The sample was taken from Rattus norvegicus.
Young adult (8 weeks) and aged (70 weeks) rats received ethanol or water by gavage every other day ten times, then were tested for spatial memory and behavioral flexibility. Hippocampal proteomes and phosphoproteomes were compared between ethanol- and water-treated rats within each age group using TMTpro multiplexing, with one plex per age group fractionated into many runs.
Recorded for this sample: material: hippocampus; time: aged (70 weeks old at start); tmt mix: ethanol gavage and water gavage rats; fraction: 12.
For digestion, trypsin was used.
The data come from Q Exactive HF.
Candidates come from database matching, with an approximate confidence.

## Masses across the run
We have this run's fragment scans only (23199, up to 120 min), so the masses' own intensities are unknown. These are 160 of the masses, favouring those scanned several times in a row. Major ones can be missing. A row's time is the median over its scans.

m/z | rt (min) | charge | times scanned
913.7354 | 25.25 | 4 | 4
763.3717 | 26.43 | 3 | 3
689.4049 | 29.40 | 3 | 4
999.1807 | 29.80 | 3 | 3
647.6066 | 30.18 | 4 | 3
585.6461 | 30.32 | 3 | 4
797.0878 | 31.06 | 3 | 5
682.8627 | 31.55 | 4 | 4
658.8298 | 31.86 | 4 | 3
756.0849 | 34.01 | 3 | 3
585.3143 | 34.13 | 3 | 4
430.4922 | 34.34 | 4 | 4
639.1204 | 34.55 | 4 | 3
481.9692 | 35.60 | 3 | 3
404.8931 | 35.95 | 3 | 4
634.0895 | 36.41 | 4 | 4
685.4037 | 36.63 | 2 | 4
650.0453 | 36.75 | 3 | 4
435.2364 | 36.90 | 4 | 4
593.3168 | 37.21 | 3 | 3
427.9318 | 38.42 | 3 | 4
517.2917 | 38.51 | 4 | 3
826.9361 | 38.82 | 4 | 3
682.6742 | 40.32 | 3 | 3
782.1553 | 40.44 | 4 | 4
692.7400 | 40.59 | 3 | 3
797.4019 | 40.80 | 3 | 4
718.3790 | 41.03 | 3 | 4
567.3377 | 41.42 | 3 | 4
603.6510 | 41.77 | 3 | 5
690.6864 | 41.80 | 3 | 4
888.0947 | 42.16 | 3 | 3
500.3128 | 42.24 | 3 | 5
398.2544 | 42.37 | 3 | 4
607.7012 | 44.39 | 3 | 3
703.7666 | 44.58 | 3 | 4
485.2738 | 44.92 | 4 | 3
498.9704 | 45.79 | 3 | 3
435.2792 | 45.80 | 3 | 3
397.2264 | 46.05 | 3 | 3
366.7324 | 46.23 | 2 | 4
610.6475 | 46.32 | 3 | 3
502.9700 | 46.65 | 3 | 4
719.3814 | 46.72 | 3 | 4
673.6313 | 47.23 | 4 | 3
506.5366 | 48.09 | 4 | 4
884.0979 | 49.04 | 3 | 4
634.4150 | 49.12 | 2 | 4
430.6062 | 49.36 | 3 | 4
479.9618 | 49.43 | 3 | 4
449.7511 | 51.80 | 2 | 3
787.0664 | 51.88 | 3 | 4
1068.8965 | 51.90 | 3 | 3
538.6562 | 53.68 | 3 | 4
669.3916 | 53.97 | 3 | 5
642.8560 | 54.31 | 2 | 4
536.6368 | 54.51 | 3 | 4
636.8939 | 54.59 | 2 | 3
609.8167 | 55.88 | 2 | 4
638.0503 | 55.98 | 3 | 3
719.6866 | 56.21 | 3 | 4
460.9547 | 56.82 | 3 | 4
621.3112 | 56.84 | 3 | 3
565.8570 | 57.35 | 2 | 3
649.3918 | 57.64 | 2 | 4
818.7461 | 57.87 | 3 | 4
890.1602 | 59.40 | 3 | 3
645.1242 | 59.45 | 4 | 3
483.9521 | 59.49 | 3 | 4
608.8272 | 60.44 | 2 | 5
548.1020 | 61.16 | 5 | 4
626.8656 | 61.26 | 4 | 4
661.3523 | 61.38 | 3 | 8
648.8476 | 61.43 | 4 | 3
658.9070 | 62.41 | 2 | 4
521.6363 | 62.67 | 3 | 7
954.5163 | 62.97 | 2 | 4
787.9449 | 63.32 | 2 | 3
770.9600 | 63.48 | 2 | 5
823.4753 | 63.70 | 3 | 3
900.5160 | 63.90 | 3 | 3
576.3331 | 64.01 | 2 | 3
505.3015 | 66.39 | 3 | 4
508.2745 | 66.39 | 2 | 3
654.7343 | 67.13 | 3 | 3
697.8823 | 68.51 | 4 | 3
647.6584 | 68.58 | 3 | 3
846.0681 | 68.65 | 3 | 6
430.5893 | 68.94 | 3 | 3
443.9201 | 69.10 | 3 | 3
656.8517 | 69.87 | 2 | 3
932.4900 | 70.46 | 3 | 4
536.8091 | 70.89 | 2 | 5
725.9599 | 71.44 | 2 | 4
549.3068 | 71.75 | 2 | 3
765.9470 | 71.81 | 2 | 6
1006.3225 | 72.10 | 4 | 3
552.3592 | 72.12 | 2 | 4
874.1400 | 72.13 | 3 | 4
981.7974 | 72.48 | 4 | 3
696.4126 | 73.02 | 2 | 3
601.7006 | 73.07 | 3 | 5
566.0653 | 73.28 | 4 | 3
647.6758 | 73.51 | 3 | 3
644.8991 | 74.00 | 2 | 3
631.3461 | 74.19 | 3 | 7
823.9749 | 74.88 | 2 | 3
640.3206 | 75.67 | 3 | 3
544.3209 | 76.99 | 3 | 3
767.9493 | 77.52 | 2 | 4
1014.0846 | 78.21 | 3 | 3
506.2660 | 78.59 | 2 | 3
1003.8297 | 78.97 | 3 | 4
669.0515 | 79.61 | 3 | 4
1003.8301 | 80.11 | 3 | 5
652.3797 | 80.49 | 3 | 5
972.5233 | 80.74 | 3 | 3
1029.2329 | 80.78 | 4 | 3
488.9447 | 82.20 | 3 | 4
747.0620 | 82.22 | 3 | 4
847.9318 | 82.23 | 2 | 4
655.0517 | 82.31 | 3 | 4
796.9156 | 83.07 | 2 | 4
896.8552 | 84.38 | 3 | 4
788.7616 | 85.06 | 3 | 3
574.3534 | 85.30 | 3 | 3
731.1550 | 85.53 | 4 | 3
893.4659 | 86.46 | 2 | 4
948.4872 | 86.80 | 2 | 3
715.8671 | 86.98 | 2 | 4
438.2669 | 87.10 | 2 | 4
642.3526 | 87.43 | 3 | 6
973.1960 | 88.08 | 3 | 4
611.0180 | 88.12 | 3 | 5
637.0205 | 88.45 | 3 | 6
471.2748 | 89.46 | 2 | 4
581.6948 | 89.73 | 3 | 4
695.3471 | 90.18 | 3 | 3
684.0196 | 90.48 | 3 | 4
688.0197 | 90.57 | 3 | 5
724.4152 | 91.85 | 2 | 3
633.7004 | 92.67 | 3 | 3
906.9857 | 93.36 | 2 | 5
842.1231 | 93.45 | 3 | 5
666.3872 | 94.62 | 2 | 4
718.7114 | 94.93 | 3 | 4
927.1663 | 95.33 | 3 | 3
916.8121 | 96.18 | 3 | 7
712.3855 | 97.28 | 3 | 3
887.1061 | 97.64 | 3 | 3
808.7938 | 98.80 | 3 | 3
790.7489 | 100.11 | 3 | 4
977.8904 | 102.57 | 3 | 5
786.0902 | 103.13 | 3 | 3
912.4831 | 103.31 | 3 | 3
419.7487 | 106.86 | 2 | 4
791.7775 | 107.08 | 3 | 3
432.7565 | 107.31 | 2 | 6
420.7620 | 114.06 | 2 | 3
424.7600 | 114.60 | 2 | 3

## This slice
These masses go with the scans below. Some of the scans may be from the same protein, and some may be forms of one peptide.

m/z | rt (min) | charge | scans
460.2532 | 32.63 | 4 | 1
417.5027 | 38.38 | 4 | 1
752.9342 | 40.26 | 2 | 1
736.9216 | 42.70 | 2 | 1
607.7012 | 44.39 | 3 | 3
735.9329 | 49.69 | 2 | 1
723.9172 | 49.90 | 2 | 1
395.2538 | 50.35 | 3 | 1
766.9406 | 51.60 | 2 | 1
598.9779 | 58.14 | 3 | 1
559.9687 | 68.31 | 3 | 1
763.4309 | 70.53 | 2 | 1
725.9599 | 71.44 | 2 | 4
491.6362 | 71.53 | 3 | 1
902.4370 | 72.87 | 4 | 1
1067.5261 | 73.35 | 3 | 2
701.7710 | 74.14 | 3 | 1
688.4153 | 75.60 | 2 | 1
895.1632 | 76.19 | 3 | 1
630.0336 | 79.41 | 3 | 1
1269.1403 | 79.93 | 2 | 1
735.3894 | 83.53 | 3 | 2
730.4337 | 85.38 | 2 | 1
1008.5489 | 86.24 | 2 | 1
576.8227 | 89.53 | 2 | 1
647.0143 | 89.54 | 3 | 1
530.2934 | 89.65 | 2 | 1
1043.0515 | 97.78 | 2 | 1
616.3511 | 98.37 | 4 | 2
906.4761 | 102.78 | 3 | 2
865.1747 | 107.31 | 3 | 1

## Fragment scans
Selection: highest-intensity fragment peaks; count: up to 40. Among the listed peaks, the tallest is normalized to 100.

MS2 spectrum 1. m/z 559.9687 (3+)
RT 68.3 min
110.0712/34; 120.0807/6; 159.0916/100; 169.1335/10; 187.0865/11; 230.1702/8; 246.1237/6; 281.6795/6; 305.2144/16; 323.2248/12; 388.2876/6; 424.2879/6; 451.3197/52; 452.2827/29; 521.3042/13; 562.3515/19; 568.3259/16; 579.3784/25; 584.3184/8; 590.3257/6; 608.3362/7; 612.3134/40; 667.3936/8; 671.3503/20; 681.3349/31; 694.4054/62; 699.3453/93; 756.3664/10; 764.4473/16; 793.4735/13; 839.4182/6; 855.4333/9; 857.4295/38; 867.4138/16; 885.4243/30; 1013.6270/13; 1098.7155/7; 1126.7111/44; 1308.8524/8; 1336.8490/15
Peak annotations: y1+ +K[TMTpro] = 451.32, y2+ +Q = 579.38, y3+ +D = 694.41, y4+ +V = 793.47, b1+ +[TMTpro]-F = 452.28, b2+ +C[Carbamidomethyl] = 612.31, b3+ +S = 699.35, b4+ +W = 885.42, y2-NH3+ = 562.35, y2-NH3++ = 281.68, b3-H2O+ = 681.33, b4-H2O+ = 867.41, a1+ = 424.29, a2+ = 584.32, a3+ = 671.35, a4+ = 857.43, imm F = 120.08, imm W = 159.09, whole tag = 305.21
Match: [TMTpro]-FC[Carbamidomethyl]SWVDQK[TMTpro] (confidence 99%)

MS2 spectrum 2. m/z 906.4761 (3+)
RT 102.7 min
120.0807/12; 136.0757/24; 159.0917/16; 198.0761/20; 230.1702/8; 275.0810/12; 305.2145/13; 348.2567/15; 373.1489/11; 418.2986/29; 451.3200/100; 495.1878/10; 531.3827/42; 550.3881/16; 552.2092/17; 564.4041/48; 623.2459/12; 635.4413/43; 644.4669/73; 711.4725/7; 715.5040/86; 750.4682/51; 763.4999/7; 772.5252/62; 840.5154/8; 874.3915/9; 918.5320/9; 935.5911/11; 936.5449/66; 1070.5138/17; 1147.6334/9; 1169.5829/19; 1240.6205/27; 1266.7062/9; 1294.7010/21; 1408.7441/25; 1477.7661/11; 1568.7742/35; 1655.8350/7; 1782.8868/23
Peak annotations: none made
Match: none found

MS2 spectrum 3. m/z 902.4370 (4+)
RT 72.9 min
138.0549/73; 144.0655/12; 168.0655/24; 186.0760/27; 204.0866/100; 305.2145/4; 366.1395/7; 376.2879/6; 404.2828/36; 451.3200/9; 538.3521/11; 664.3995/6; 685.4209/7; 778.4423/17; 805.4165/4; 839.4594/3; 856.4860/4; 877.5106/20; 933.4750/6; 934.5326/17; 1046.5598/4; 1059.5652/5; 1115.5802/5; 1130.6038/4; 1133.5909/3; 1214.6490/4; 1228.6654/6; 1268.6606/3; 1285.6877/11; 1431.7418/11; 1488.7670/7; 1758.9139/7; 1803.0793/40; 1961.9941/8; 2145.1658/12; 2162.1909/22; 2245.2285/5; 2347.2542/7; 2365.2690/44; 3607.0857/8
Peak annotations: y1+ +K[TMTpro] = 451.32, y2+ +S = 538.35, y3+ +F = 685.42, y5+ +GN = 856.49, y9+ = 1228.67, y10+ +G = 1285.69, y14+ = 1758.91, b1+ +[TMTpro]-V = 404.28, b3+ +PY = 664.40, b4+ +N = 778.44, b5+ +V = 877.51, b6+ +G = 934.53, y5-NH3+ = 839.46, y10-NH3+ = 1268.66, a1+ = 376.29, oxonium HexNAc fragment = 138.05, oxonium HexNAc fragment = 144.07, oxonium HexNAc-2H2O = 168.07, oxonium HexNAc-H2O = 186.08, oxonium HexNAc = 204.09, oxonium HexHexNAc = 366.14, Y0+ = 2162.19, Y1+ = 2365.27, whole tag = 305.21
Match: [TMTpro]-VPYNVGPGFAGNFSK[TMTpro] plus an N-glycan near 1445 Da; its composition is open (confidence 90%)

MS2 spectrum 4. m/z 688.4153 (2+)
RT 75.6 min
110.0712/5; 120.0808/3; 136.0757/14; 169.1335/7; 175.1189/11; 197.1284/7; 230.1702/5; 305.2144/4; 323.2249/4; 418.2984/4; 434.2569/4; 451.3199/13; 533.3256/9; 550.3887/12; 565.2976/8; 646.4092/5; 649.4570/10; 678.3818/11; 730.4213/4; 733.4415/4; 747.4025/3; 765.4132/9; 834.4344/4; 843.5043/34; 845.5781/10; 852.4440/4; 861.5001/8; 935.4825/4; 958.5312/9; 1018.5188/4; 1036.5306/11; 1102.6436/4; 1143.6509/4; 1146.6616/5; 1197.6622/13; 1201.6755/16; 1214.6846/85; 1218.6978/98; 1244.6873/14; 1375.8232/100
Peak annotations: y1+ +R = 175.12, y7+ = 730.42, y8+ +L = 843.50, y9+ +D = 958.53, b1+ +[TMTpro]-L = 418.30, b2+ +D = 533.33, b3+ +L = 646.41, b4+ +S = 733.44, b5+ +Q = 861.50, b8+ +LGA = 1102.64, parent+ = 1375.82, whole tag = 305.21
Match: [TMTpro]-LDLSQLGAVR (confidence 99%)

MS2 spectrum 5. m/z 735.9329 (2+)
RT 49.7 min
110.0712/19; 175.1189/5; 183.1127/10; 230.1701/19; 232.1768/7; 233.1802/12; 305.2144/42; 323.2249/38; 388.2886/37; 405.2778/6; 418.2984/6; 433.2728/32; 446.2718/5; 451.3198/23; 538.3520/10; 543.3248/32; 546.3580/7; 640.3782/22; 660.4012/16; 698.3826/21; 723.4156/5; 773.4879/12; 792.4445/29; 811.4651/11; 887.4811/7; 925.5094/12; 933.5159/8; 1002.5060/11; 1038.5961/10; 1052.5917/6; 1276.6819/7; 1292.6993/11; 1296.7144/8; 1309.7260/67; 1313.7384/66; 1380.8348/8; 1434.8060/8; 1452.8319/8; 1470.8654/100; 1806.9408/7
Peak annotations: y1+ +K[TMTpro] = 451.32, y2+ +S = 538.35, y3+ +C[Carbamidomethyl] = 698.38, y4+ +I = 811.47, y5+ +N = 925.51, y6+ +L = 1038.60, b1+ +[TMTpro]-Q = 433.27, b2+ +L = 546.36, b3+ +N = 660.40, b4+ +I = 773.49, b5+ +C[Carbamidomethyl] = 933.52, a1+ = 405.28, parent+ = 1470.87, whole tag = 305.21
Match: [TMTpro]-QLNIC[Carbamidomethyl]SK[TMTpro] (confidence 99%)

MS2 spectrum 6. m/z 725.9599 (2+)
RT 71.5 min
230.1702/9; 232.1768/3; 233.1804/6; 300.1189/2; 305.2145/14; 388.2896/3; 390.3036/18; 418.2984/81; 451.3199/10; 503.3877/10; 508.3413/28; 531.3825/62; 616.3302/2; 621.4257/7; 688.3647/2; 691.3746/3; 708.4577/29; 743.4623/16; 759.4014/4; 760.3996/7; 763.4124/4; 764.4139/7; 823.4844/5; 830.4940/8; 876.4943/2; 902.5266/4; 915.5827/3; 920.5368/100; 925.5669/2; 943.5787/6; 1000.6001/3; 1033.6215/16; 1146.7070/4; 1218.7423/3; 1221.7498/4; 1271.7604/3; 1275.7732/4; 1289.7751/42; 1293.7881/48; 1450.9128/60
Peak annotations: y1+ +K[TMTpro] = 451.32, y2+ +G = 508.34, y3+ +I = 621.43, y4+ +S = 708.46, y5+ +D = 823.48, y6+ +P = 920.54, y7+ +I = 1033.62, b1+ +[TMTpro]-L = 418.30, b2+ +I = 531.38, b4+ +PD = 743.46, b5+ +S = 830.49, b6+ +I = 943.58, b7+ +G = 1000.60, y6-H2O+ = 902.53, b6-H2O+ = 925.57, a1+ = 390.30, a2+ = 503.39, a6+ = 915.58, parent+ = 1450.91, int(PDS) = 300.12, whole tag = 305.21
Match: [TMTpro]-LIPDSIGK[TMTpro] (confidence 99%)

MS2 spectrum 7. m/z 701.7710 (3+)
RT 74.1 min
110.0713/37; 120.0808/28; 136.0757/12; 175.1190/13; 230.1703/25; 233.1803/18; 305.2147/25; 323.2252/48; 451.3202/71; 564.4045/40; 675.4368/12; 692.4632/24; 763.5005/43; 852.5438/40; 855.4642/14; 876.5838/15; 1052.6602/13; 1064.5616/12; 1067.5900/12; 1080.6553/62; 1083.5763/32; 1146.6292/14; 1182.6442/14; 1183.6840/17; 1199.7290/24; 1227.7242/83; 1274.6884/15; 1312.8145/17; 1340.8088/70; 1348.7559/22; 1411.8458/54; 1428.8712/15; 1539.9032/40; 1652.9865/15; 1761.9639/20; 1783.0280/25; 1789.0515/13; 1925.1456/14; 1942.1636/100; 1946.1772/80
Peak annotations: y1+ +K[TMTpro] = 451.32, y2+ +L = 564.40, y3+ +Q = 692.46, y4+ +A = 763.50, y5+ +L = 876.58, b2+ +[TMTpro]-K[TMTpro]D = 852.54, b4+ +VE = 1080.66, b5+ +F = 1227.72, b6+ +L = 1340.81, b7+ +A = 1411.85, b8+ +Q = 1539.90, b9+ +L = 1652.99, y3-NH3+ = 675.44, a4+ = 1052.66, a5+ = 1199.73, a6+ = 1312.81, imm F = 120.08, whole tag = 305.21
Match: [TMTpro]-K[TMTpro]DVEFLAQLK[TMTpro] (confidence 99%)

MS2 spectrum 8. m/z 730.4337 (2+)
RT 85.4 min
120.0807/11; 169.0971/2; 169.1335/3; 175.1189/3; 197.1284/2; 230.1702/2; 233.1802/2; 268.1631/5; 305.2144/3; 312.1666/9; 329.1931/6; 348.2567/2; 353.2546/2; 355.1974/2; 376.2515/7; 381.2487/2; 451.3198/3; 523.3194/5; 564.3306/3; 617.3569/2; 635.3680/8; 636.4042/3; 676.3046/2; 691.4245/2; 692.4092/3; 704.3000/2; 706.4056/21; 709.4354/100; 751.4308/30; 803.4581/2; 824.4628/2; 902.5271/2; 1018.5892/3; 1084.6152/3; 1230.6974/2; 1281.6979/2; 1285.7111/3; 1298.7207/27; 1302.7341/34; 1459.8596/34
Peak annotations: y1+ +R = 175.12, y3+ +PG = 329.19, y7+ = 709.44, y8+ +D = 824.46, y10+ +FI = 1084.62, b1+ +[TMTpro]-A = 376.25, b2+ +F = 523.32, b3+ +I = 636.40, b4+ +D = 751.43, b7+ +PLG = 1018.59, y3-NH3+ = 312.17, y7-NH3+ = 692.41, a1+ = 348.26, parent+ = 1459.86, int(PLG) = 268.16, int(PLGL) = 381.25, imm F = 120.08, whole tag = 305.21
Match: [TMTpro]-AFIDPLGLPGR (confidence 99%)

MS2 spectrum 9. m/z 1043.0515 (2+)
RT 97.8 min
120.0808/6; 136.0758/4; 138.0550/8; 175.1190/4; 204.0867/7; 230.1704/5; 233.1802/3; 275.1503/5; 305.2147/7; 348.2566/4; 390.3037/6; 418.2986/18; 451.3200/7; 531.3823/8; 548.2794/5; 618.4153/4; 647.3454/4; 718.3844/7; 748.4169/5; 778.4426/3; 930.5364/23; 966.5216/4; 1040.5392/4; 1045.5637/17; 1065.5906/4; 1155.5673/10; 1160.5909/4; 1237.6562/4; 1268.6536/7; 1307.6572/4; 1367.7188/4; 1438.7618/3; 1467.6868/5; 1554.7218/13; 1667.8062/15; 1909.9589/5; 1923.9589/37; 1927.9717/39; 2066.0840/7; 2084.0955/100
Peak annotations: y1+ +R = 175.12, y6+ = 548.28, y7+ +V = 647.35, y8+ +A = 718.38, y10+ +LV = 930.54, y11+ +D = 1045.56, y12+ +D = 1160.59, y13+ +F = 1307.66, y14+ +C[Carbamidomethyl] = 1467.69, y15+ +S = 1554.72, y16+ +L = 1667.81, b1+ +[TMTpro]-L = 418.30, b2+ +L = 531.38, b3+ +S = 618.42, b4+ +C[Carbamidomethyl] = 778.44, b6+ +FD = 1040.54, b7+ +D = 1155.57, b8+ +L = 1268.65, b9+ +V = 1367.72, b10+ +A = 1438.76, a1+ = 390.30, imm F = 120.08, whole tag = 305.21
Match: [TMTpro]-LLSC[Carbamidomethyl]FDDLVAVGTASGR (confidence 99%)

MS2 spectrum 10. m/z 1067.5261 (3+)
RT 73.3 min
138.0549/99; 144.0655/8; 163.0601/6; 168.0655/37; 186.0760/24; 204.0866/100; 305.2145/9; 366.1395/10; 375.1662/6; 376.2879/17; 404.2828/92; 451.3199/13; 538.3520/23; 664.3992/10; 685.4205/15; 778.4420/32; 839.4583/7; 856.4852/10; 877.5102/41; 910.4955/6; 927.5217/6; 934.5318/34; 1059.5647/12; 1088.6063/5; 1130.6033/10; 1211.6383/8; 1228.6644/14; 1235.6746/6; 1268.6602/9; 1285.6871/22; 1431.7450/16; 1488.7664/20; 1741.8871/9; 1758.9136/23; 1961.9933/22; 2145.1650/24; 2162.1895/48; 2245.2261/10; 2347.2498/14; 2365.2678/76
Peak annotations: y1+ +K[TMTpro] = 451.32, y2+ +S = 538.35, y3+ +F = 685.42, y5+ +GN = 856.49, y6+ +A = 927.52, y9+ +PGF = 1228.66, y10+ +G = 1285.69, y14+ = 1758.91, b1+ +[TMTpro]-V = 404.28, b3+ +PY = 664.40, b4+ +N = 778.44, b5+ +V = 877.51, b6+ +G = 934.53, b8+ +PG = 1088.61, b9+ +F = 1235.67, y5-NH3+ = 839.46, y6-NH3+ = 910.50, y9-NH3+ = 1211.64, y10-NH3+ = 1268.66, y14-NH3+ = 1741.89, a1+ = 376.29, oxonium HexNAc fragment = 138.05, oxonium HexNAc fragment = 144.07, oxonium HexNAc-2H2O = 168.07, oxonium HexNAc-H2O = 186.08, oxonium HexNAc = 204.09, oxonium HexHexNAc = 366.14, Y0+ = 2162.19, Y1+ = 2365.27, int(PYN) = 375.17, whole tag = 305.21
Match: [TMTpro]-VPYNVGPGFAGNFSK[TMTpro] with an N-glycan of about 1038 Da, composition not settled (confidence 90%)

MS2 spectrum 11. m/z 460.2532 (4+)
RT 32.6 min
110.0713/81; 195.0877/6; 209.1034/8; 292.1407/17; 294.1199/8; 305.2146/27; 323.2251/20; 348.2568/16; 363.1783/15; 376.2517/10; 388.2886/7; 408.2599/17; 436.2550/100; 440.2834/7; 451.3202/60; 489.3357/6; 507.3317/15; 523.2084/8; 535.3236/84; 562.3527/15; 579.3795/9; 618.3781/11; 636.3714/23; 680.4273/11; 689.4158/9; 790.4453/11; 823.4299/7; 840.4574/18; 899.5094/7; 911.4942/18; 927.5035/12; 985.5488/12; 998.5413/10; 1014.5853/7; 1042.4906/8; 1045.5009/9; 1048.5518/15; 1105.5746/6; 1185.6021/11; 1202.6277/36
Peak annotations: y1+ +K[TMTpro] = 451.32, y2+ +Q = 579.38, y3+ +T = 680.43, y4+ +C[Carbamidomethyl] = 840.46, y5+ +A = 911.49, y6+ +H = 1048.55, y7+ +G = 1105.57, y8+ +P = 1202.63, b1+ +[TMTpro]-M = 436.26, b2+ +V = 535.32, b3+ +T = 636.37, b5+ +PG = 790.45, b6+ +H = 927.50, b7+ +A = 998.54, y2-NH3+ = 562.35, y4-NH3+ = 823.43, y8-NH3+ = 1185.60, a1+ = 408.26, a2+ = 507.33, a6+ = 899.51, int(GH) = 195.09, int(HA) = 209.10, int(PGH) = 292.14, int(PGHA) = 363.18, int(PGHAC[Carbamidomethyl]) = 523.21, imm H = 110.07, whole tag = 305.21
Match: [TMTpro]-MVTPGHAC[Carbamidomethyl]TQK[TMTpro] (confidence 99%)

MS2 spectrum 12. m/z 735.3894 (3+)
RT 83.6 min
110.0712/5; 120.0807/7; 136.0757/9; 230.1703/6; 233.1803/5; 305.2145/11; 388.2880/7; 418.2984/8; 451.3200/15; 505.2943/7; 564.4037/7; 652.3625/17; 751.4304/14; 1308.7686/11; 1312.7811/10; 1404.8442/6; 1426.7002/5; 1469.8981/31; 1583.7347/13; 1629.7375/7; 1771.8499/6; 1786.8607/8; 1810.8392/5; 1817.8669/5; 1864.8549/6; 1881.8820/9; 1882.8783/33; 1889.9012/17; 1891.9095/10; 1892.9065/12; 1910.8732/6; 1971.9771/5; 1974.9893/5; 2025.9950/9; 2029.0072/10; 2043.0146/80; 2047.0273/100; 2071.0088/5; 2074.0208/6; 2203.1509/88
Peak annotations: y1+ +K[TMTpro] = 451.32, y12+ = 1786.86, b1+ +[TMTpro]-L = 418.30, b10+ = 1583.73, imm F = 120.08, imm Y = 136.08, whole tag = 305.21
Match: [TMTpro]-LC[Carbamidomethyl]SLFYTNEEVAK[TMTpro] with a sodium ion in place of a proton (+21.982 Da); the site is not settled (confidence 40%)

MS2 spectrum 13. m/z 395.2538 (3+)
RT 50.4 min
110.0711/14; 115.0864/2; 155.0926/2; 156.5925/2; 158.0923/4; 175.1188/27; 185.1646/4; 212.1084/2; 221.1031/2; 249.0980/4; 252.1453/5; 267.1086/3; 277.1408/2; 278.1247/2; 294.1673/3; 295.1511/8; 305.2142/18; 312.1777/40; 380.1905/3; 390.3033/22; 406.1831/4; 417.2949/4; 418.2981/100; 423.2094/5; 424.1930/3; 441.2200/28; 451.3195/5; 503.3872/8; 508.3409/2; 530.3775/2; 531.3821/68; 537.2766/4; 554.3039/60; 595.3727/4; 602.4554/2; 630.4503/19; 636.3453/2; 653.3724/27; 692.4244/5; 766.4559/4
Peak annotations: y1+ +R = 175.12, y2+ +H = 312.18, y2++ = 156.59, y3+ +E = 441.22, y4+ +L = 554.30, y5+ +V = 653.37, y6+ +I = 766.46, b1+ +[TMTpro]-L = 418.30, b2+ +I = 531.38, b3+ +V = 630.45, y1-NH3+ = 158.09, y2-H2O+ = 294.17, y2-NH3+ = 295.15, y3-H2O+ = 423.21, y3-NH3+ = 424.19, y3-H2O++ = 212.11, y4-NH3+ = 537.28, y5-NH3+ = 636.35, a1+ = 390.30, a2+ = 503.39, a3+ = 602.46, int(EH-H2O) = 249.10, int(EH) = 267.11, int(LEH) = 380.19, imm H = 110.07, whole tag = 305.21
Match: [TMTpro]-LIVLEHR (confidence 99%)

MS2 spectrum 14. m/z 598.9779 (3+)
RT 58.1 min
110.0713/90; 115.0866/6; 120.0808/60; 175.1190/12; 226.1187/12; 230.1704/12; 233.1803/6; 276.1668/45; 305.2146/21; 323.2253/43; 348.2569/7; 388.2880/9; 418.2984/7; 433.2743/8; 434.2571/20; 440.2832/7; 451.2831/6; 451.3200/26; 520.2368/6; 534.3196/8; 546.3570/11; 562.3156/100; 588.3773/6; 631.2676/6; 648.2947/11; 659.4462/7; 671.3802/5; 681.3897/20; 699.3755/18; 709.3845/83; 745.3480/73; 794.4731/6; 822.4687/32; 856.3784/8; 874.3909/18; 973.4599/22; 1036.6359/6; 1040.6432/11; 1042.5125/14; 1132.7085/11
Peak annotations: y1+ +R = 175.12, y2+ +T = 276.17, y4+ +ED = 520.24, y5+ +Q = 648.29, y6+ +P = 745.35, y7+ +E = 874.39, y8+ +V = 973.46, b1+ +[TMTpro]-E = 434.26, b2+ +Q = 562.32, b3+ +F = 709.38, b4+ +L = 822.47, y5-NH3+ = 631.27, y7-H2O+ = 856.38, a2+ = 534.32, a3+ = 681.39, a4+ = 794.47, int(PQ) = 226.12, imm F = 120.08, whole tag = 305.21
Match: [TMTpro]-EQFLVEPQEDTR (confidence 99%)

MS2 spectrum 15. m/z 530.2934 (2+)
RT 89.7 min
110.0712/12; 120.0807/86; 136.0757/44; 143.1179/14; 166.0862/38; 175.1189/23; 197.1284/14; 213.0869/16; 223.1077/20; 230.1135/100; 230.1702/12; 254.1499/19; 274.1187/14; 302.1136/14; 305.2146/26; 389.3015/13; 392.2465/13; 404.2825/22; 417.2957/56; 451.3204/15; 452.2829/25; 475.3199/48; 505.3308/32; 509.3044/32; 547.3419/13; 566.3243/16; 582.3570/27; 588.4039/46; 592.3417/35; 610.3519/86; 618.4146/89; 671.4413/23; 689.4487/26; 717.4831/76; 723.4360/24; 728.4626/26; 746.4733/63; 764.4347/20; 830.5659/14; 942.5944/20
Peak annotations: y1+ +F = 166.09, y2+ +G = 223.11, b1+ +[TMTpro]-F = 452.28, b2+ +G = 509.30, b3+ +T = 610.35, b4+ +L = 723.44, b3-H2O+ = 592.34, a3+ = 582.36, imm F = 120.08, whole tag = 305.21
Match: [TMTpro]-FGTLNGF (confidence 99%)

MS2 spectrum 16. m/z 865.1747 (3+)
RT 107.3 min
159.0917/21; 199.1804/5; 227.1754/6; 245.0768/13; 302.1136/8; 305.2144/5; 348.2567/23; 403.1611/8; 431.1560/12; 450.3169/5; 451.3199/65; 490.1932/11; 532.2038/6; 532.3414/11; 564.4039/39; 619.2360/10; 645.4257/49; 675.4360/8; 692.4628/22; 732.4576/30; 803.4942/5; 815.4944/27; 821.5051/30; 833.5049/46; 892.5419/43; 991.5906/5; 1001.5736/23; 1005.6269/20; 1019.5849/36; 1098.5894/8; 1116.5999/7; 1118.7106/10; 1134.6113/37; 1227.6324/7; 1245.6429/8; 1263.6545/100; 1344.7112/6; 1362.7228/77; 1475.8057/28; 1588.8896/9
Peak annotations: y1+ +K[TMTpro] = 451.32, y2+ +L = 564.40, y3+ +Q = 692.46, y4+ +E = 821.51, y5+ +A = 892.54, y6+ +I = 1005.63, y7+ +L = 1118.71, b2+ +[TMTpro]-NL = 532.34, b3+ +L = 645.43, b4+ +S = 732.46, b5+ +T = 833.50, b6+ +W = 1019.58, b7+ +D = 1134.61, b8+ +E = 1263.65, b9+ +V = 1362.72, b10+ +I = 1475.81, b11+ +L = 1588.89, y3-NH3+ = 675.44, y4-H2O+ = 803.49, b5-H2O+ = 815.49, b6-H2O+ = 1001.57, b7-H2O+ = 1116.60, b8-H2O+ = 1245.64, b9-H2O+ = 1344.71, a6+ = 991.59, int(LL-CO) = 199.18, int(LL) = 227.18, int(DE) = 245.08, int(WD) = 302.11, int(TWD) = 403.16, int(WDE) = 431.16, int(STWD) = 490.19, int(TWDE) = 532.20, imm W = 159.09, whole tag = 305.21
Match: [TMTpro]-NLLSTWDEVILIAEQLK[TMTpro] (confidence 99%)

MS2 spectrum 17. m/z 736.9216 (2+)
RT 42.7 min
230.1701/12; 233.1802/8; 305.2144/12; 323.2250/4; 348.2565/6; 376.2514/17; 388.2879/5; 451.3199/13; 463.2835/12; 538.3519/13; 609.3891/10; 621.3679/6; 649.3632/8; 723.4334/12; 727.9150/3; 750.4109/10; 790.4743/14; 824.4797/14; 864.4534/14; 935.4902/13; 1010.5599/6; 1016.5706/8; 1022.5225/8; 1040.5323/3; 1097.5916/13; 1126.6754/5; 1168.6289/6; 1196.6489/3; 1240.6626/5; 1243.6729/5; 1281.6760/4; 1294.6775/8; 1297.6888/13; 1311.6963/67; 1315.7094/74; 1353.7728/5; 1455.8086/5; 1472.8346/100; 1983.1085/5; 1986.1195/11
Peak annotations: y1+ +K[TMTpro] = 451.32, y2+ +S = 538.35, y3+ +A = 609.39, y4+ +N = 723.43, y5+ +T = 824.48, y6+ +W = 1010.56, y7+ +S = 1097.59, b1+ +[TMTpro]-A = 376.25, b2+ +S = 463.28, b3+ +W = 649.36, b4+ +T = 750.41, b5+ +N = 864.45, b6+ +A = 935.49, b7+ +S = 1022.52, a1+ = 348.26, a3+ = 621.37, parent-H2O++ = 727.92, parent+ = 1472.83, whole tag = 305.21
Match: [TMTpro]-ASWTNASK[TMTpro] (confidence 99%)

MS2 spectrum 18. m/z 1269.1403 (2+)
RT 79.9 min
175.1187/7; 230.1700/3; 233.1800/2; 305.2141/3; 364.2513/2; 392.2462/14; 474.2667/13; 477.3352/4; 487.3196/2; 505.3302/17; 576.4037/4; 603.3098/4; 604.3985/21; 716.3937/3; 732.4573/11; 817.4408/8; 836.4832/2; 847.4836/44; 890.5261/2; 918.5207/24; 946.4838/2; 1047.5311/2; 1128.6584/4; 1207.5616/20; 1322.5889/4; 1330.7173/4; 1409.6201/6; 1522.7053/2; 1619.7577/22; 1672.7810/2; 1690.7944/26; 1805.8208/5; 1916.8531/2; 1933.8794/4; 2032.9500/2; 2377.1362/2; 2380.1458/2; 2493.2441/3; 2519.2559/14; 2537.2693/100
Peak annotations: y1+ +R = 175.12, y4+ +GLE = 474.27, y5+ +E = 603.31, y6+ +I = 716.39, y7+ +T = 817.44, y8+ +E = 946.48, y9+ +T = 1047.53, y10+ +C[Carbamidomethyl] = 1207.56, y11+ +D = 1322.59, y12+ +S = 1409.62, y13+ +L = 1522.71, y14+ +P = 1619.76, y15+ +A = 1690.79, y16+ +D = 1805.82, y17+ +Q = 1933.88, y18+ +V = 2032.95, b1+ +[TMTpro]-S = 392.25, b2+ +L = 505.33, b3+ +V = 604.40, b4+ +Q = 732.46, b5+ +D = 847.48, b6+ +A = 918.52, b8+ +PL = 1128.66, b10+ +SD = 1330.72, y15-H2O+ = 1672.78, y17-NH3+ = 1916.85, b2-H2O+ = 487.32, a1+ = 364.25, a2+ = 477.34, a3+ = 576.40, a6+ = 890.53, parent+ = 2537.27, whole tag = 305.21
Match: [TMTpro]-SLVQDAPLSDC[Carbamidomethyl]TETIEGLER (confidence 99%)

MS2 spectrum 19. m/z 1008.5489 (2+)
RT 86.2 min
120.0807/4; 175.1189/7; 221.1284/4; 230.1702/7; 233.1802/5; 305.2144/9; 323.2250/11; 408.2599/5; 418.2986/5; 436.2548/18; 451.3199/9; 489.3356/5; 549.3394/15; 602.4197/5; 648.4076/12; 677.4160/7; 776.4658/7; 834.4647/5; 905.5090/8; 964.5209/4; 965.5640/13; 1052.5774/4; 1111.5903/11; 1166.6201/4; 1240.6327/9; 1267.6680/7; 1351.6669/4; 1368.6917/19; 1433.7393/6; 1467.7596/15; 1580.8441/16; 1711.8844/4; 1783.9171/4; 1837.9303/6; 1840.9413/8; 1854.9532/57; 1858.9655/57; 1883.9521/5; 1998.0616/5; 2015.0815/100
Peak annotations: y1+ +R = 175.12, y8+ = 964.52, y9+ +F = 1111.59, y10+ +E = 1240.63, y11+ +Q = 1368.69, y12+ +V = 1467.76, y13+ +L = 1580.84, b1+ +[TMTpro]-M = 436.25, b2+ +L = 549.34, b3+ +V = 648.41, b4+ +Q = 776.47, b5+ +E = 905.51, b6+ +F = 1052.58, b7+ +N = 1166.62, b8+ +T = 1267.67, y11-NH3+ = 1351.67, a1+ = 408.26, imm F = 120.08, whole tag = 305.21
Match: [TMTpro]-MLVQEFNTQVALYR (confidence 99%)

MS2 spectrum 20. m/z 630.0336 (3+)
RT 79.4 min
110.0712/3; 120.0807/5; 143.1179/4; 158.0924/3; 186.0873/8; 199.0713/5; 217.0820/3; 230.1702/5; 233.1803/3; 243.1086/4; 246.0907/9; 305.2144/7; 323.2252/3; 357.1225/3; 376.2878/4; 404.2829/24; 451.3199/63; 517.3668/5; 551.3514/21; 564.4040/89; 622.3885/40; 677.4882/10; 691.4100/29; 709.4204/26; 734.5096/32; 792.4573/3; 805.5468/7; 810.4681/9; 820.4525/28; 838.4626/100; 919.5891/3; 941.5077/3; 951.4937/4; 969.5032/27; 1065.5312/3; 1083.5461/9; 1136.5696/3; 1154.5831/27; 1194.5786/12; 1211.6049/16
Peak annotations: y1+ +K[TMTpro] = 451.32, y2+ +I = 564.40, y3+ +I = 677.49, y4+ +G = 734.51, y5+ +A = 805.55, y6+ +N = 919.59, b1+ +[TMTpro]-V = 404.28, b2+ +F = 551.35, b3+ +A = 622.39, b4+ +S = 709.42, b5+ +E = 838.46, b6+ +M = 969.50, b7+ +N = 1083.55, b8+ +A = 1154.58, b9+ +G = 1211.60, b4-H2O+ = 691.41, b5-H2O+ = 820.45, b6-H2O+ = 951.49, b7-H2O+ = 1065.53, b8-H2O+ = 1136.57, b9-NH3+ = 1194.58, a1+ = 376.29, a5+ = 810.47, a6+ = 941.51, int(NA-CO) = 158.09, int(NA) = 186.09, int(SE-H2O) = 199.07, int(SE) = 217.08, int(NAG) = 243.11, int(MN) = 246.09, imm F = 120.08, whole tag = 305.21
Match: [TMTpro]-VFASEMNAGIIK[TMTpro] (confidence 99%)

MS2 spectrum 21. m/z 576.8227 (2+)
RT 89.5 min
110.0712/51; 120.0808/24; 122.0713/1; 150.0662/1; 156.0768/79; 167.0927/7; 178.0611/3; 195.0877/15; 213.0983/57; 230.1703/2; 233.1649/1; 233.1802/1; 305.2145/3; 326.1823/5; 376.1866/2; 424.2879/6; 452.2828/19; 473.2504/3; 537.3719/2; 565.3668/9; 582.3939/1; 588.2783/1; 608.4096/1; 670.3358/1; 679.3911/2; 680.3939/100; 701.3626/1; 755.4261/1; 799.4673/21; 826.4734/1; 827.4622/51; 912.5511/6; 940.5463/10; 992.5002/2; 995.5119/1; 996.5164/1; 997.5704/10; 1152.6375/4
Peak annotations: y1+ +H = 156.08, y2+ +G = 213.10, y3+ +I = 326.18, y4+ +F = 473.25, y5+ +D = 588.28, y6+ +L = 701.36, b1+ +[TMTpro]-F = 452.28, b2+ +L = 565.37, b3+ +D = 680.39, b4+ +F = 827.46, b5+ +I = 940.55, b6+ +G = 997.57, y2-H2O+ = 195.09, a1+ = 424.29, a2+ = 537.37, a4+ = 799.47, a5+ = 912.55, parent+ = 1152.64, int(LDF) = 376.19, imm H = 110.07, imm F = 120.08, whole tag = 305.21
Match: [TMTpro]-FLDFIGH (confidence 99%)

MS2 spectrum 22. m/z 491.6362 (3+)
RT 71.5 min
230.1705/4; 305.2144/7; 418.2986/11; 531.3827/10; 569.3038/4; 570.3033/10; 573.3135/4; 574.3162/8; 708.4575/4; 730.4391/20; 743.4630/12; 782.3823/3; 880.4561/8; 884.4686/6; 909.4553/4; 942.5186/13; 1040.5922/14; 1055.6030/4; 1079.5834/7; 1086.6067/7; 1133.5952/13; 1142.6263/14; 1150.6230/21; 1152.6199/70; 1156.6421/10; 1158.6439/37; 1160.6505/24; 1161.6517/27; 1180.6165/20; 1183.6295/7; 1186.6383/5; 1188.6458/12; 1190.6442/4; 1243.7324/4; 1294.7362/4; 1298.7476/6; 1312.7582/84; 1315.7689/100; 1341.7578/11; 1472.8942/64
Peak annotations: y4+ = 708.46, y6+ +PD[Cation:Na] = 942.52, y7+ +I = 1055.60, b1+ +[TMTpro]-L = 418.30, b2+ +I = 531.38, parent+ = 1472.89, whole tag = 305.21
Match: [TMTpro]-LIPDSIGK[TMTpro], carrying a sodium ion in place of a proton (+21.982 Da) at an undetermined site (confidence 35%)

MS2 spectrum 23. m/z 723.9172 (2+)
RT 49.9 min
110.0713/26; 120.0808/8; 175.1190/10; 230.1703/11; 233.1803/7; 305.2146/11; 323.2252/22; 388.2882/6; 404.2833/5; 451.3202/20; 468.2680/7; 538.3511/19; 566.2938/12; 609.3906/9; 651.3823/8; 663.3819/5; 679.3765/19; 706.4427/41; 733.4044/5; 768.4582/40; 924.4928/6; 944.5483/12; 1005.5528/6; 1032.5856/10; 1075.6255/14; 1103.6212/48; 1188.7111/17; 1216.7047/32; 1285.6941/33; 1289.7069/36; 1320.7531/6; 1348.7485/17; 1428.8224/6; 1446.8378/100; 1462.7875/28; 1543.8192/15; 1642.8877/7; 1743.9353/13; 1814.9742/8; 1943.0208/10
Peak annotations: y1+ +K[TMTpro] = 451.32, y4+ +PGY = 768.46, b2+ +[TMTpro]-TC[Carbamidomethyl] = 566.29, b3+ +I = 679.38, a3+ = 651.38, whole tag = 305.21
Match: [TMTpro]-TC[Carbamidomethyl]IPGYK[TMTpro] (confidence 90%)

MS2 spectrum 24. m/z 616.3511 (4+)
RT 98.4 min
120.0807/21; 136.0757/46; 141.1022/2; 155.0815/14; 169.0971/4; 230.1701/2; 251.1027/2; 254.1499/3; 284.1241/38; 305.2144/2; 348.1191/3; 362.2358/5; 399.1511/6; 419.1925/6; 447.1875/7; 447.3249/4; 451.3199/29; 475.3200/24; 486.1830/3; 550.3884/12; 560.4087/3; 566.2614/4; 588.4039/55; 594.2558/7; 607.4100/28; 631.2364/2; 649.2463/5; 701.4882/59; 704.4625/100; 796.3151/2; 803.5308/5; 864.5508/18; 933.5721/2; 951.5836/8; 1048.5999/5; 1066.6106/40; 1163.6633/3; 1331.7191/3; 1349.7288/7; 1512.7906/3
Peak annotations: y1+ +K[TMTpro] = 451.32, y2+ +V = 550.39, y3+ +G = 607.41, y4+ +P = 704.46, y5+ +V = 803.53, b1+ +[TMTpro]-G = 362.24, b2+ +I = 475.32, b3+ +I = 588.40, b4+ +L = 701.49, b5+ +Y = 864.55, b6+ +S = 951.58, b7+ +D = 1066.61, b8+ +P = 1163.66, b10+ +AD = 1349.73, b11+ +Y = 1512.79, b6-H2O+ = 933.57, b7-H2O+ = 1048.60, b10-H2O+ = 1331.72, a2+ = 447.32, a3+ = 560.41, int(PA-CO) = 141.10, int(PG) = 155.08, int(PA) = 169.10, int(YS) = 251.10, int(VPG) = 254.15, int(DPA) = 284.12, int(DPAD) = 399.15, int(PADY) = 447.19, int(PADYF) = 594.26, imm F = 120.08, imm Y = 136.08, whole tag = 305.21
Match: [TMTpro]-GIILYSDPADYFVPGVK[TMTpro] (confidence 99%)

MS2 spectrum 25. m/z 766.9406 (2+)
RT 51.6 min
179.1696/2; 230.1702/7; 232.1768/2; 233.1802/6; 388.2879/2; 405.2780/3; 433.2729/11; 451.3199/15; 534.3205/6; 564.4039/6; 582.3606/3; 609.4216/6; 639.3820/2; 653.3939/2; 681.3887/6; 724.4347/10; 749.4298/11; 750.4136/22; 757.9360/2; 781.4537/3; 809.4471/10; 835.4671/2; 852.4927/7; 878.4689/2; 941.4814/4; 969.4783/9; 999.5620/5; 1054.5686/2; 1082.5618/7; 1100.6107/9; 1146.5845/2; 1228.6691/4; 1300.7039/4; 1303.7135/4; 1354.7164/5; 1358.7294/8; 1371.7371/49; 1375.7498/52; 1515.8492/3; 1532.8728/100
Peak annotations: y1+ +K[TMTpro] = 451.32, y2+ +L = 564.40, y3+ +C[Carbamidomethyl] = 724.43, y4+ +Q = 852.49, y5+ +F = 999.56, y6+ +T = 1100.61, b1+ +[TMTpro]-Q = 433.27, b2+ +T = 534.32, b3+ +F = 681.39, b4+ +Q = 809.45, b5+ +C[Carbamidomethyl] = 969.48, b6+ +L = 1082.56, y4-NH3+ = 835.47, a1+ = 405.28, a3+ = 653.39, a4+ = 781.45, a5+ = 941.48, a6+ = 1054.57, parent-H2O++ = 757.94, parent+ = 1532.87
Match: [TMTpro]-QTFQC[Carbamidomethyl]LK[TMTpro] (confidence 99%)

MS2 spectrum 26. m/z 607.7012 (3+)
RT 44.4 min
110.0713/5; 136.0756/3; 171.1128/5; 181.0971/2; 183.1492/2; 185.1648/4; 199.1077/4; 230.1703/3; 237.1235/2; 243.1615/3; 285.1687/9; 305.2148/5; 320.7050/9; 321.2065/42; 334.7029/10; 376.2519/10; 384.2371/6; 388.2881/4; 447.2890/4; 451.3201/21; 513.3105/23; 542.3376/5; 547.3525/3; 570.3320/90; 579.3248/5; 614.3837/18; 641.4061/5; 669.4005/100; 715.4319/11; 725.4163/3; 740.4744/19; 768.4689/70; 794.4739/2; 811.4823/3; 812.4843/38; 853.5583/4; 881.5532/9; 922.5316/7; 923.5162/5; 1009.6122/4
Peak annotations: y1+ +K[TMTpro] = 451.32, y2+ +Y = 614.38, y3+ +T = 715.43, y4+ +P = 812.48, b1+ +[TMTpro]-A = 376.25, b2+ +H = 513.31, b3+ +G = 570.33, b4+ +V = 669.40, b5+ +V = 768.47, b6+ +I = 881.55, b7+ +Q = 1009.61, y4-H2O+ = 794.47, y5-H2O+ = 922.53, y5-NH3+ = 923.52, a3+ = 542.34, a4+ = 641.41, a5+ = 740.47, a6+ = 853.56, int(PT-CO) = 171.11, int(PT-H2O) = 181.10, int(PT) = 199.11, imm H = 110.07, imm Y = 136.08, whole tag = 305.21
Match: [TMTpro]-AHGVVIQPTYK[TMTpro] (confidence 99%)

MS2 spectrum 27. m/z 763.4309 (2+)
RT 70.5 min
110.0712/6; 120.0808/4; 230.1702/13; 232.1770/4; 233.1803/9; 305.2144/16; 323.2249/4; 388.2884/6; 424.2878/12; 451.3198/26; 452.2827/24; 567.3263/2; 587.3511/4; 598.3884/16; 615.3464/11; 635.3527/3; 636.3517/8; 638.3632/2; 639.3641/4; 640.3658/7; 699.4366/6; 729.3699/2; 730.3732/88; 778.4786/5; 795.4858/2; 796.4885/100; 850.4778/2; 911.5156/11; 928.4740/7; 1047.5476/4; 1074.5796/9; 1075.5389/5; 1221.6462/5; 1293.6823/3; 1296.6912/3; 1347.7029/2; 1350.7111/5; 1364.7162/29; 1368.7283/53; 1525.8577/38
Peak annotations: y1+ +K[TMTpro] = 451.32, y2+ +F = 598.39, y3+ +T = 699.44, y4+ +P = 796.49, y5+ +D = 911.52, y6+ +Y = 1074.58, b1+ +[TMTpro]-F = 452.28, b2+ +Y = 615.35, b3+ +D = 730.37, b5+ +PT = 928.47, b6+ +F = 1075.54, y4-H2O+ = 778.48, a1+ = 424.29, a2+ = 587.35, a6+ = 1047.55, parent+ = 1525.86, imm F = 120.08, whole tag = 305.21
Match: [TMTpro]-FYDPTFK[TMTpro] (confidence 99%)

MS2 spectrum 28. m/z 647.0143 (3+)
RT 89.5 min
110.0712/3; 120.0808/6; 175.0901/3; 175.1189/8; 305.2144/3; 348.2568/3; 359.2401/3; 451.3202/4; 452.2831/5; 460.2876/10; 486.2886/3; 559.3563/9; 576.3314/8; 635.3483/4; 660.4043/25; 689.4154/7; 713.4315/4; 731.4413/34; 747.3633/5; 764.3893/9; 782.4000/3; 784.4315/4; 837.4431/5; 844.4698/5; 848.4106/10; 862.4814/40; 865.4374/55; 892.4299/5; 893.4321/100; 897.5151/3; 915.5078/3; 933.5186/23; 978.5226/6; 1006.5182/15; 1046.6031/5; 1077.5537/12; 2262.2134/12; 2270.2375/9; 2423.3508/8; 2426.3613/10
Peak annotations: y1+ +R = 175.12, y3+ +AL = 359.24, y4+ +T = 460.29, y5+ +V = 559.36, y6+ +T = 660.40, y7+ +A = 731.44, y8+ +M = 862.48, y9+ +A = 933.52, y10+ +I = 1046.60, b1+ +[TMTpro]-F = 452.28, b3+ +S[Dehydrated]N = 635.35, b4+ +E = 764.39, b5+ +E = 893.43, b6+ +I = 1006.52, b7+ +A = 1077.55, y7-H2O+ = 713.43, y8-H2O+ = 844.47, y9-H2O+ = 915.51, b4-NH3+ = 747.36, a5+ = 865.44, a6+ = 978.52, imm F = 120.08, whole tag = 305.21
Match: [TMTpro]-FS[Dehydrated]NEEIAMATVTALR (confidence 70%) or [TMTpro]-FSNE[Dehydrated]EIAMATVTALR (confidence 15%)

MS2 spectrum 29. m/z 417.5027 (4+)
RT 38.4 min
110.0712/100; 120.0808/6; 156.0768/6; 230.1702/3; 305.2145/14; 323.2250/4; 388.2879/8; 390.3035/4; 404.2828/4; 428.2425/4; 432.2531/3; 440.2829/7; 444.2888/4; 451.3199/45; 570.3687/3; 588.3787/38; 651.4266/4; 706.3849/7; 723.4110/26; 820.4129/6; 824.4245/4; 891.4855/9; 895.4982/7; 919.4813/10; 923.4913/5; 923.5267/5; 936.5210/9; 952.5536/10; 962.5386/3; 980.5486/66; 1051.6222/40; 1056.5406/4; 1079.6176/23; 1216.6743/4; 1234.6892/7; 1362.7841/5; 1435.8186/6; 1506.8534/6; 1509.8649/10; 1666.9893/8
Peak annotations: y1+ +K[TMTpro] = 451.32, y2+ +H = 588.38, b3+ +[TMTpro]-RFD = 723.41, b5+ +VT = 923.53, b6+ +G = 980.55, b7+ +V = 1079.62, b8+ +H = 1216.67, y2-H2O+ = 570.37, b3-NH3+ = 706.38, b6-H2O+ = 962.54, a6+ = 952.55, a7+ = 1051.62, parent+ = 1666.99, imm H = 110.07, imm F = 120.08, whole tag = 305.21
Match: [TMTpro]-RFDVTGVHK[TMTpro] (confidence 99%)

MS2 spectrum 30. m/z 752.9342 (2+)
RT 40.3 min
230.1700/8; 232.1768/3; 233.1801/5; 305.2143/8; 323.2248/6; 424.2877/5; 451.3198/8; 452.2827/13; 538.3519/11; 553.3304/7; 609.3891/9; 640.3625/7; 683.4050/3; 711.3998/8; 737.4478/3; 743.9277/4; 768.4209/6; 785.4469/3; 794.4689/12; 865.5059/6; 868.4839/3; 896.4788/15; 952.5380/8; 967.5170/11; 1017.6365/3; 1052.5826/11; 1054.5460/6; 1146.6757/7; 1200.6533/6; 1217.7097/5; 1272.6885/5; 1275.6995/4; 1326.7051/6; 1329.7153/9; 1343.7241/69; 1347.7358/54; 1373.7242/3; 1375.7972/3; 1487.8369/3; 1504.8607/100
Peak annotations: y1+ +K[TMTpro] = 451.32, y2+ +S = 538.35, y3+ +A = 609.39, y4+ +Q = 737.45, y5+ +G = 794.47, y6+ +A = 865.51, y7+ +S = 952.54, b1+ +[TMTpro]-F = 452.28, b2+ +T = 553.33, b3+ +S = 640.36, b4+ +A = 711.40, b5+ +G = 768.42, b6+ +Q = 896.48, b7+ +A = 967.52, b8+ +S = 1054.55, a1+ = 424.29, a4+ = 683.41, a6+ = 868.48, parent-H2O++ = 743.93, parent+ = 1504.86, whole tag = 305.21
Match: [TMTpro]-FTSAGQASK[TMTpro] (confidence 99%)

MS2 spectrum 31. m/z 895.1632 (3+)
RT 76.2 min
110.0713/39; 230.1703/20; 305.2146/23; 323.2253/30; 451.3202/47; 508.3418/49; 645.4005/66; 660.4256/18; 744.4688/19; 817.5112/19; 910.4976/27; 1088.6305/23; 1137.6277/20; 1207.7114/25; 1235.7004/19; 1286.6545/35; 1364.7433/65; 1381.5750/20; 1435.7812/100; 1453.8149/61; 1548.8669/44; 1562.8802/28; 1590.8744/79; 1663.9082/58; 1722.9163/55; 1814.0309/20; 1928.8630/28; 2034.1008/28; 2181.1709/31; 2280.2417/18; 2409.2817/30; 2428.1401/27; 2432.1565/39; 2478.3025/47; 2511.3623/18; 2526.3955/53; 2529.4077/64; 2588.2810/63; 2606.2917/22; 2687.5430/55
Peak annotations: none made
Match: unidentified

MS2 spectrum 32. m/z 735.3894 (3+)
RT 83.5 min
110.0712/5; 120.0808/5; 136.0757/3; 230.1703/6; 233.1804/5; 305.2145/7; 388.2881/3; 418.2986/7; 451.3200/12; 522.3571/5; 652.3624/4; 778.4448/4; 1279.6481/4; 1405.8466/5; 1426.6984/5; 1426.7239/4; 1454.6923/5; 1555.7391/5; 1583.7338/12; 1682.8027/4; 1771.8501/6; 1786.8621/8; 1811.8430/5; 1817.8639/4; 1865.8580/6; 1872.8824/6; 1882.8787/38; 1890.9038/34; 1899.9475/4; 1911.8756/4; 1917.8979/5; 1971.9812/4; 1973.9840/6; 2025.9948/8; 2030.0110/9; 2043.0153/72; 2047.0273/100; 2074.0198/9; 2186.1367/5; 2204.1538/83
Peak annotations: y1+ +K[TMTpro] = 451.32, y2+ +A = 522.36, y8+ = 1279.65, y9+ +F = 1426.72, y12+ +C[Carbamidomethyl]SL = 1786.86, b1+ +[TMTpro]-L = 418.30, b4+ +C[Carbamidomethyl]SL = 778.44, b9+ = 1454.69, b10+ +E = 1583.73, b11+ +V = 1682.80, a9+ = 1426.70, a10+ = 1555.74, parent+ = 2204.15, imm F = 120.08, imm Y = 136.08, whole tag = 305.21
Match: [TMTpro]-LC[Carbamidomethyl]SLFYTNEEVAK[TMTpro] and a sodium ion in place of a proton (+21.982 Da), position not fixed by the fragments (confidence 40%)

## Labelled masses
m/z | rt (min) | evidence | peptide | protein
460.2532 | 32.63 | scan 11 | [TMTpro]-MVTPGHAC[Carbamidomethyl]TQK[TMTpro] | Aldoa
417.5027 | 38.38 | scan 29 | [TMTpro]-RFDVTGVHK[TMTpro] | Tecpr2
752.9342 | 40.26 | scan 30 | [TMTpro]-FTSAGQASK[TMTpro] | Hnrnpll
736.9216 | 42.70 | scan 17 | [TMTpro]-ASWTNASK[TMTpro] | Usp9x
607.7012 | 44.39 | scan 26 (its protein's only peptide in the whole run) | [TMTpro]-AHGVVIQPTYK[TMTpro] | Cd200 (rests on one peptide)
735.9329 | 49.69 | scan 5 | [TMTpro]-QLNIC[Carbamidomethyl]SK[TMTpro] | Ctnna2
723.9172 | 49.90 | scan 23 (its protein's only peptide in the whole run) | [TMTpro]-TC[Carbamidomethyl]IPGYK[TMTpro] | Tfpi (rests on one peptide)
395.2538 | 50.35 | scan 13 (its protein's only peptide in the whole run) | [TMTpro]-LIVLEHR | Dop1a (rests on one peptide)
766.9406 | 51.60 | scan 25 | [TMTpro]-QTFQC[Carbamidomethyl]LK[TMTpro] | Lars1
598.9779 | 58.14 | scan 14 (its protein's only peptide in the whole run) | [TMTpro]-EQFLVEPQEDTR | Usp11 (rests on one peptide)
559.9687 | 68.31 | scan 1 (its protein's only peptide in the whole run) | [TMTpro]-FC[Carbamidomethyl]SWVDQK[TMTpro] | Bpgm (rests on one peptide)
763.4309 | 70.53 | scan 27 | [TMTpro]-FYDPTFK[TMTpro] | Folh1
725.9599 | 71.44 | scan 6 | [TMTpro]-LIPDSIGK[TMTpro] | Rps3a
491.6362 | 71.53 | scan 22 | [TMTpro]-LIPDSIGK[TMTpro] and a sodium ion in place of a proton (+21.982 Da), position not fixed by the fragments (only a guess) | Rps3a, if the peptide is right
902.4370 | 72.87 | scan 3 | [TMTpro]-VPYNVGPGFAGNFSK[TMTpro] plus an N-glycan near 1445 Da; its composition is open | Folh1
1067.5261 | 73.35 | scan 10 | [TMTpro]-VPYNVGPGFAGNFSK[TMTpro], glycosylated (about 1038 Da of glycan, composition uncertain) | Folh1
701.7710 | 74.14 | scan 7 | [TMTpro]-K[TMTpro]DVEFLAQLK[TMTpro] | Pip4k2a
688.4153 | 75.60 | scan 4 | [TMTpro]-LDLSQLGAVR | Tecpr2
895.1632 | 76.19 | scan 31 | unknown | -
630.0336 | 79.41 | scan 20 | [TMTpro]-VFASEMNAGIIK[TMTpro] | Lars1
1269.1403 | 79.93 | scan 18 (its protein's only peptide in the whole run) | [TMTpro]-SLVQDAPLSDC[Carbamidomethyl]TETIEGLER | Add1 (rests on one peptide)
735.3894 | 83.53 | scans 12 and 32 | [TMTpro]-LC[Carbamidomethyl]SLFYTNEEVAK[TMTpro] with a sodium ion in place of a proton (+21.982 Da); the site is not settled (only a guess) | Matr3, if the peptide is right
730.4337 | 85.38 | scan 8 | [TMTpro]-AFIDPLGLPGR | Folh1
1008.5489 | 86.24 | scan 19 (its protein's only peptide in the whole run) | [TMTpro]-MLVQEFNTQVALYR | Rgs7bp (rests on one peptide)
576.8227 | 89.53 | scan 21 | [TMTpro]-FLDFIGH | Pip4k2a
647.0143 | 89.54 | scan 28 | [TMTpro]-FS[Dehydrated]NEEIAMATVTALR (site uncertain) | Aldoa
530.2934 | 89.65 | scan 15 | [TMTpro]-FGTLNGF | Usp9x
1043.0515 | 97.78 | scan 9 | [TMTpro]-LLSC[Carbamidomethyl]FDDLVAVGTASGR | Tecpr2
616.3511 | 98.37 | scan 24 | [TMTpro]-GIILYSDPADYFVPGVK[TMTpro] | Folh1
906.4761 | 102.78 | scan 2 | unknown | -
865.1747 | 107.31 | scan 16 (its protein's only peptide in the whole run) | [TMTpro]-NLLSTWDEVILIAEQLK[TMTpro] | Tbce (rests on one peptide)

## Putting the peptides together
- Scans 3, 8, 10, 24 and 27: 4 peptides of Glutamate carboxypeptidase 2 (Folh1, P70627). These scans cover residues 226-242, 327-341, 567-573 and 676-686 of its 752 residues.
- Scans 4, 9 and 29: 3 peptides of Tectonin beta-propeller repeat containing 2 (Tecpr2, A0ABK0LI88). These scans cover residues 148-164, 183-191 and 1279-1288 of its 1481 residues.
- Scans 7 and 21: 2 peptides of Phosphatidylinositol 5-phosphate 4-kinase type-2 alpha (Pip4k2a, Q9R0I8). These scans cover residues 261-270 and 397-403 of its 406 residues.
- Scans 11 and 28: 2 peptides of Fructose-bisphosphate aldolase A (Aldoa, P05065). These scans cover residues 233-258 of its 364 residues.
- Scans 15 and 17: 2 peptides of ubiquitinyl hydrolase 1 (Usp9x, A0A0G2K2C7). These scans cover residues 228-234 and 474-481 of its 2559 residues.
- Scans 20 and 25: 2 peptides of Leucine--tRNA ligase, cytoplasmic (Lars1, Q5PPJ6). These scans cover residues 544-550 and 798-809 of its 1178 residues.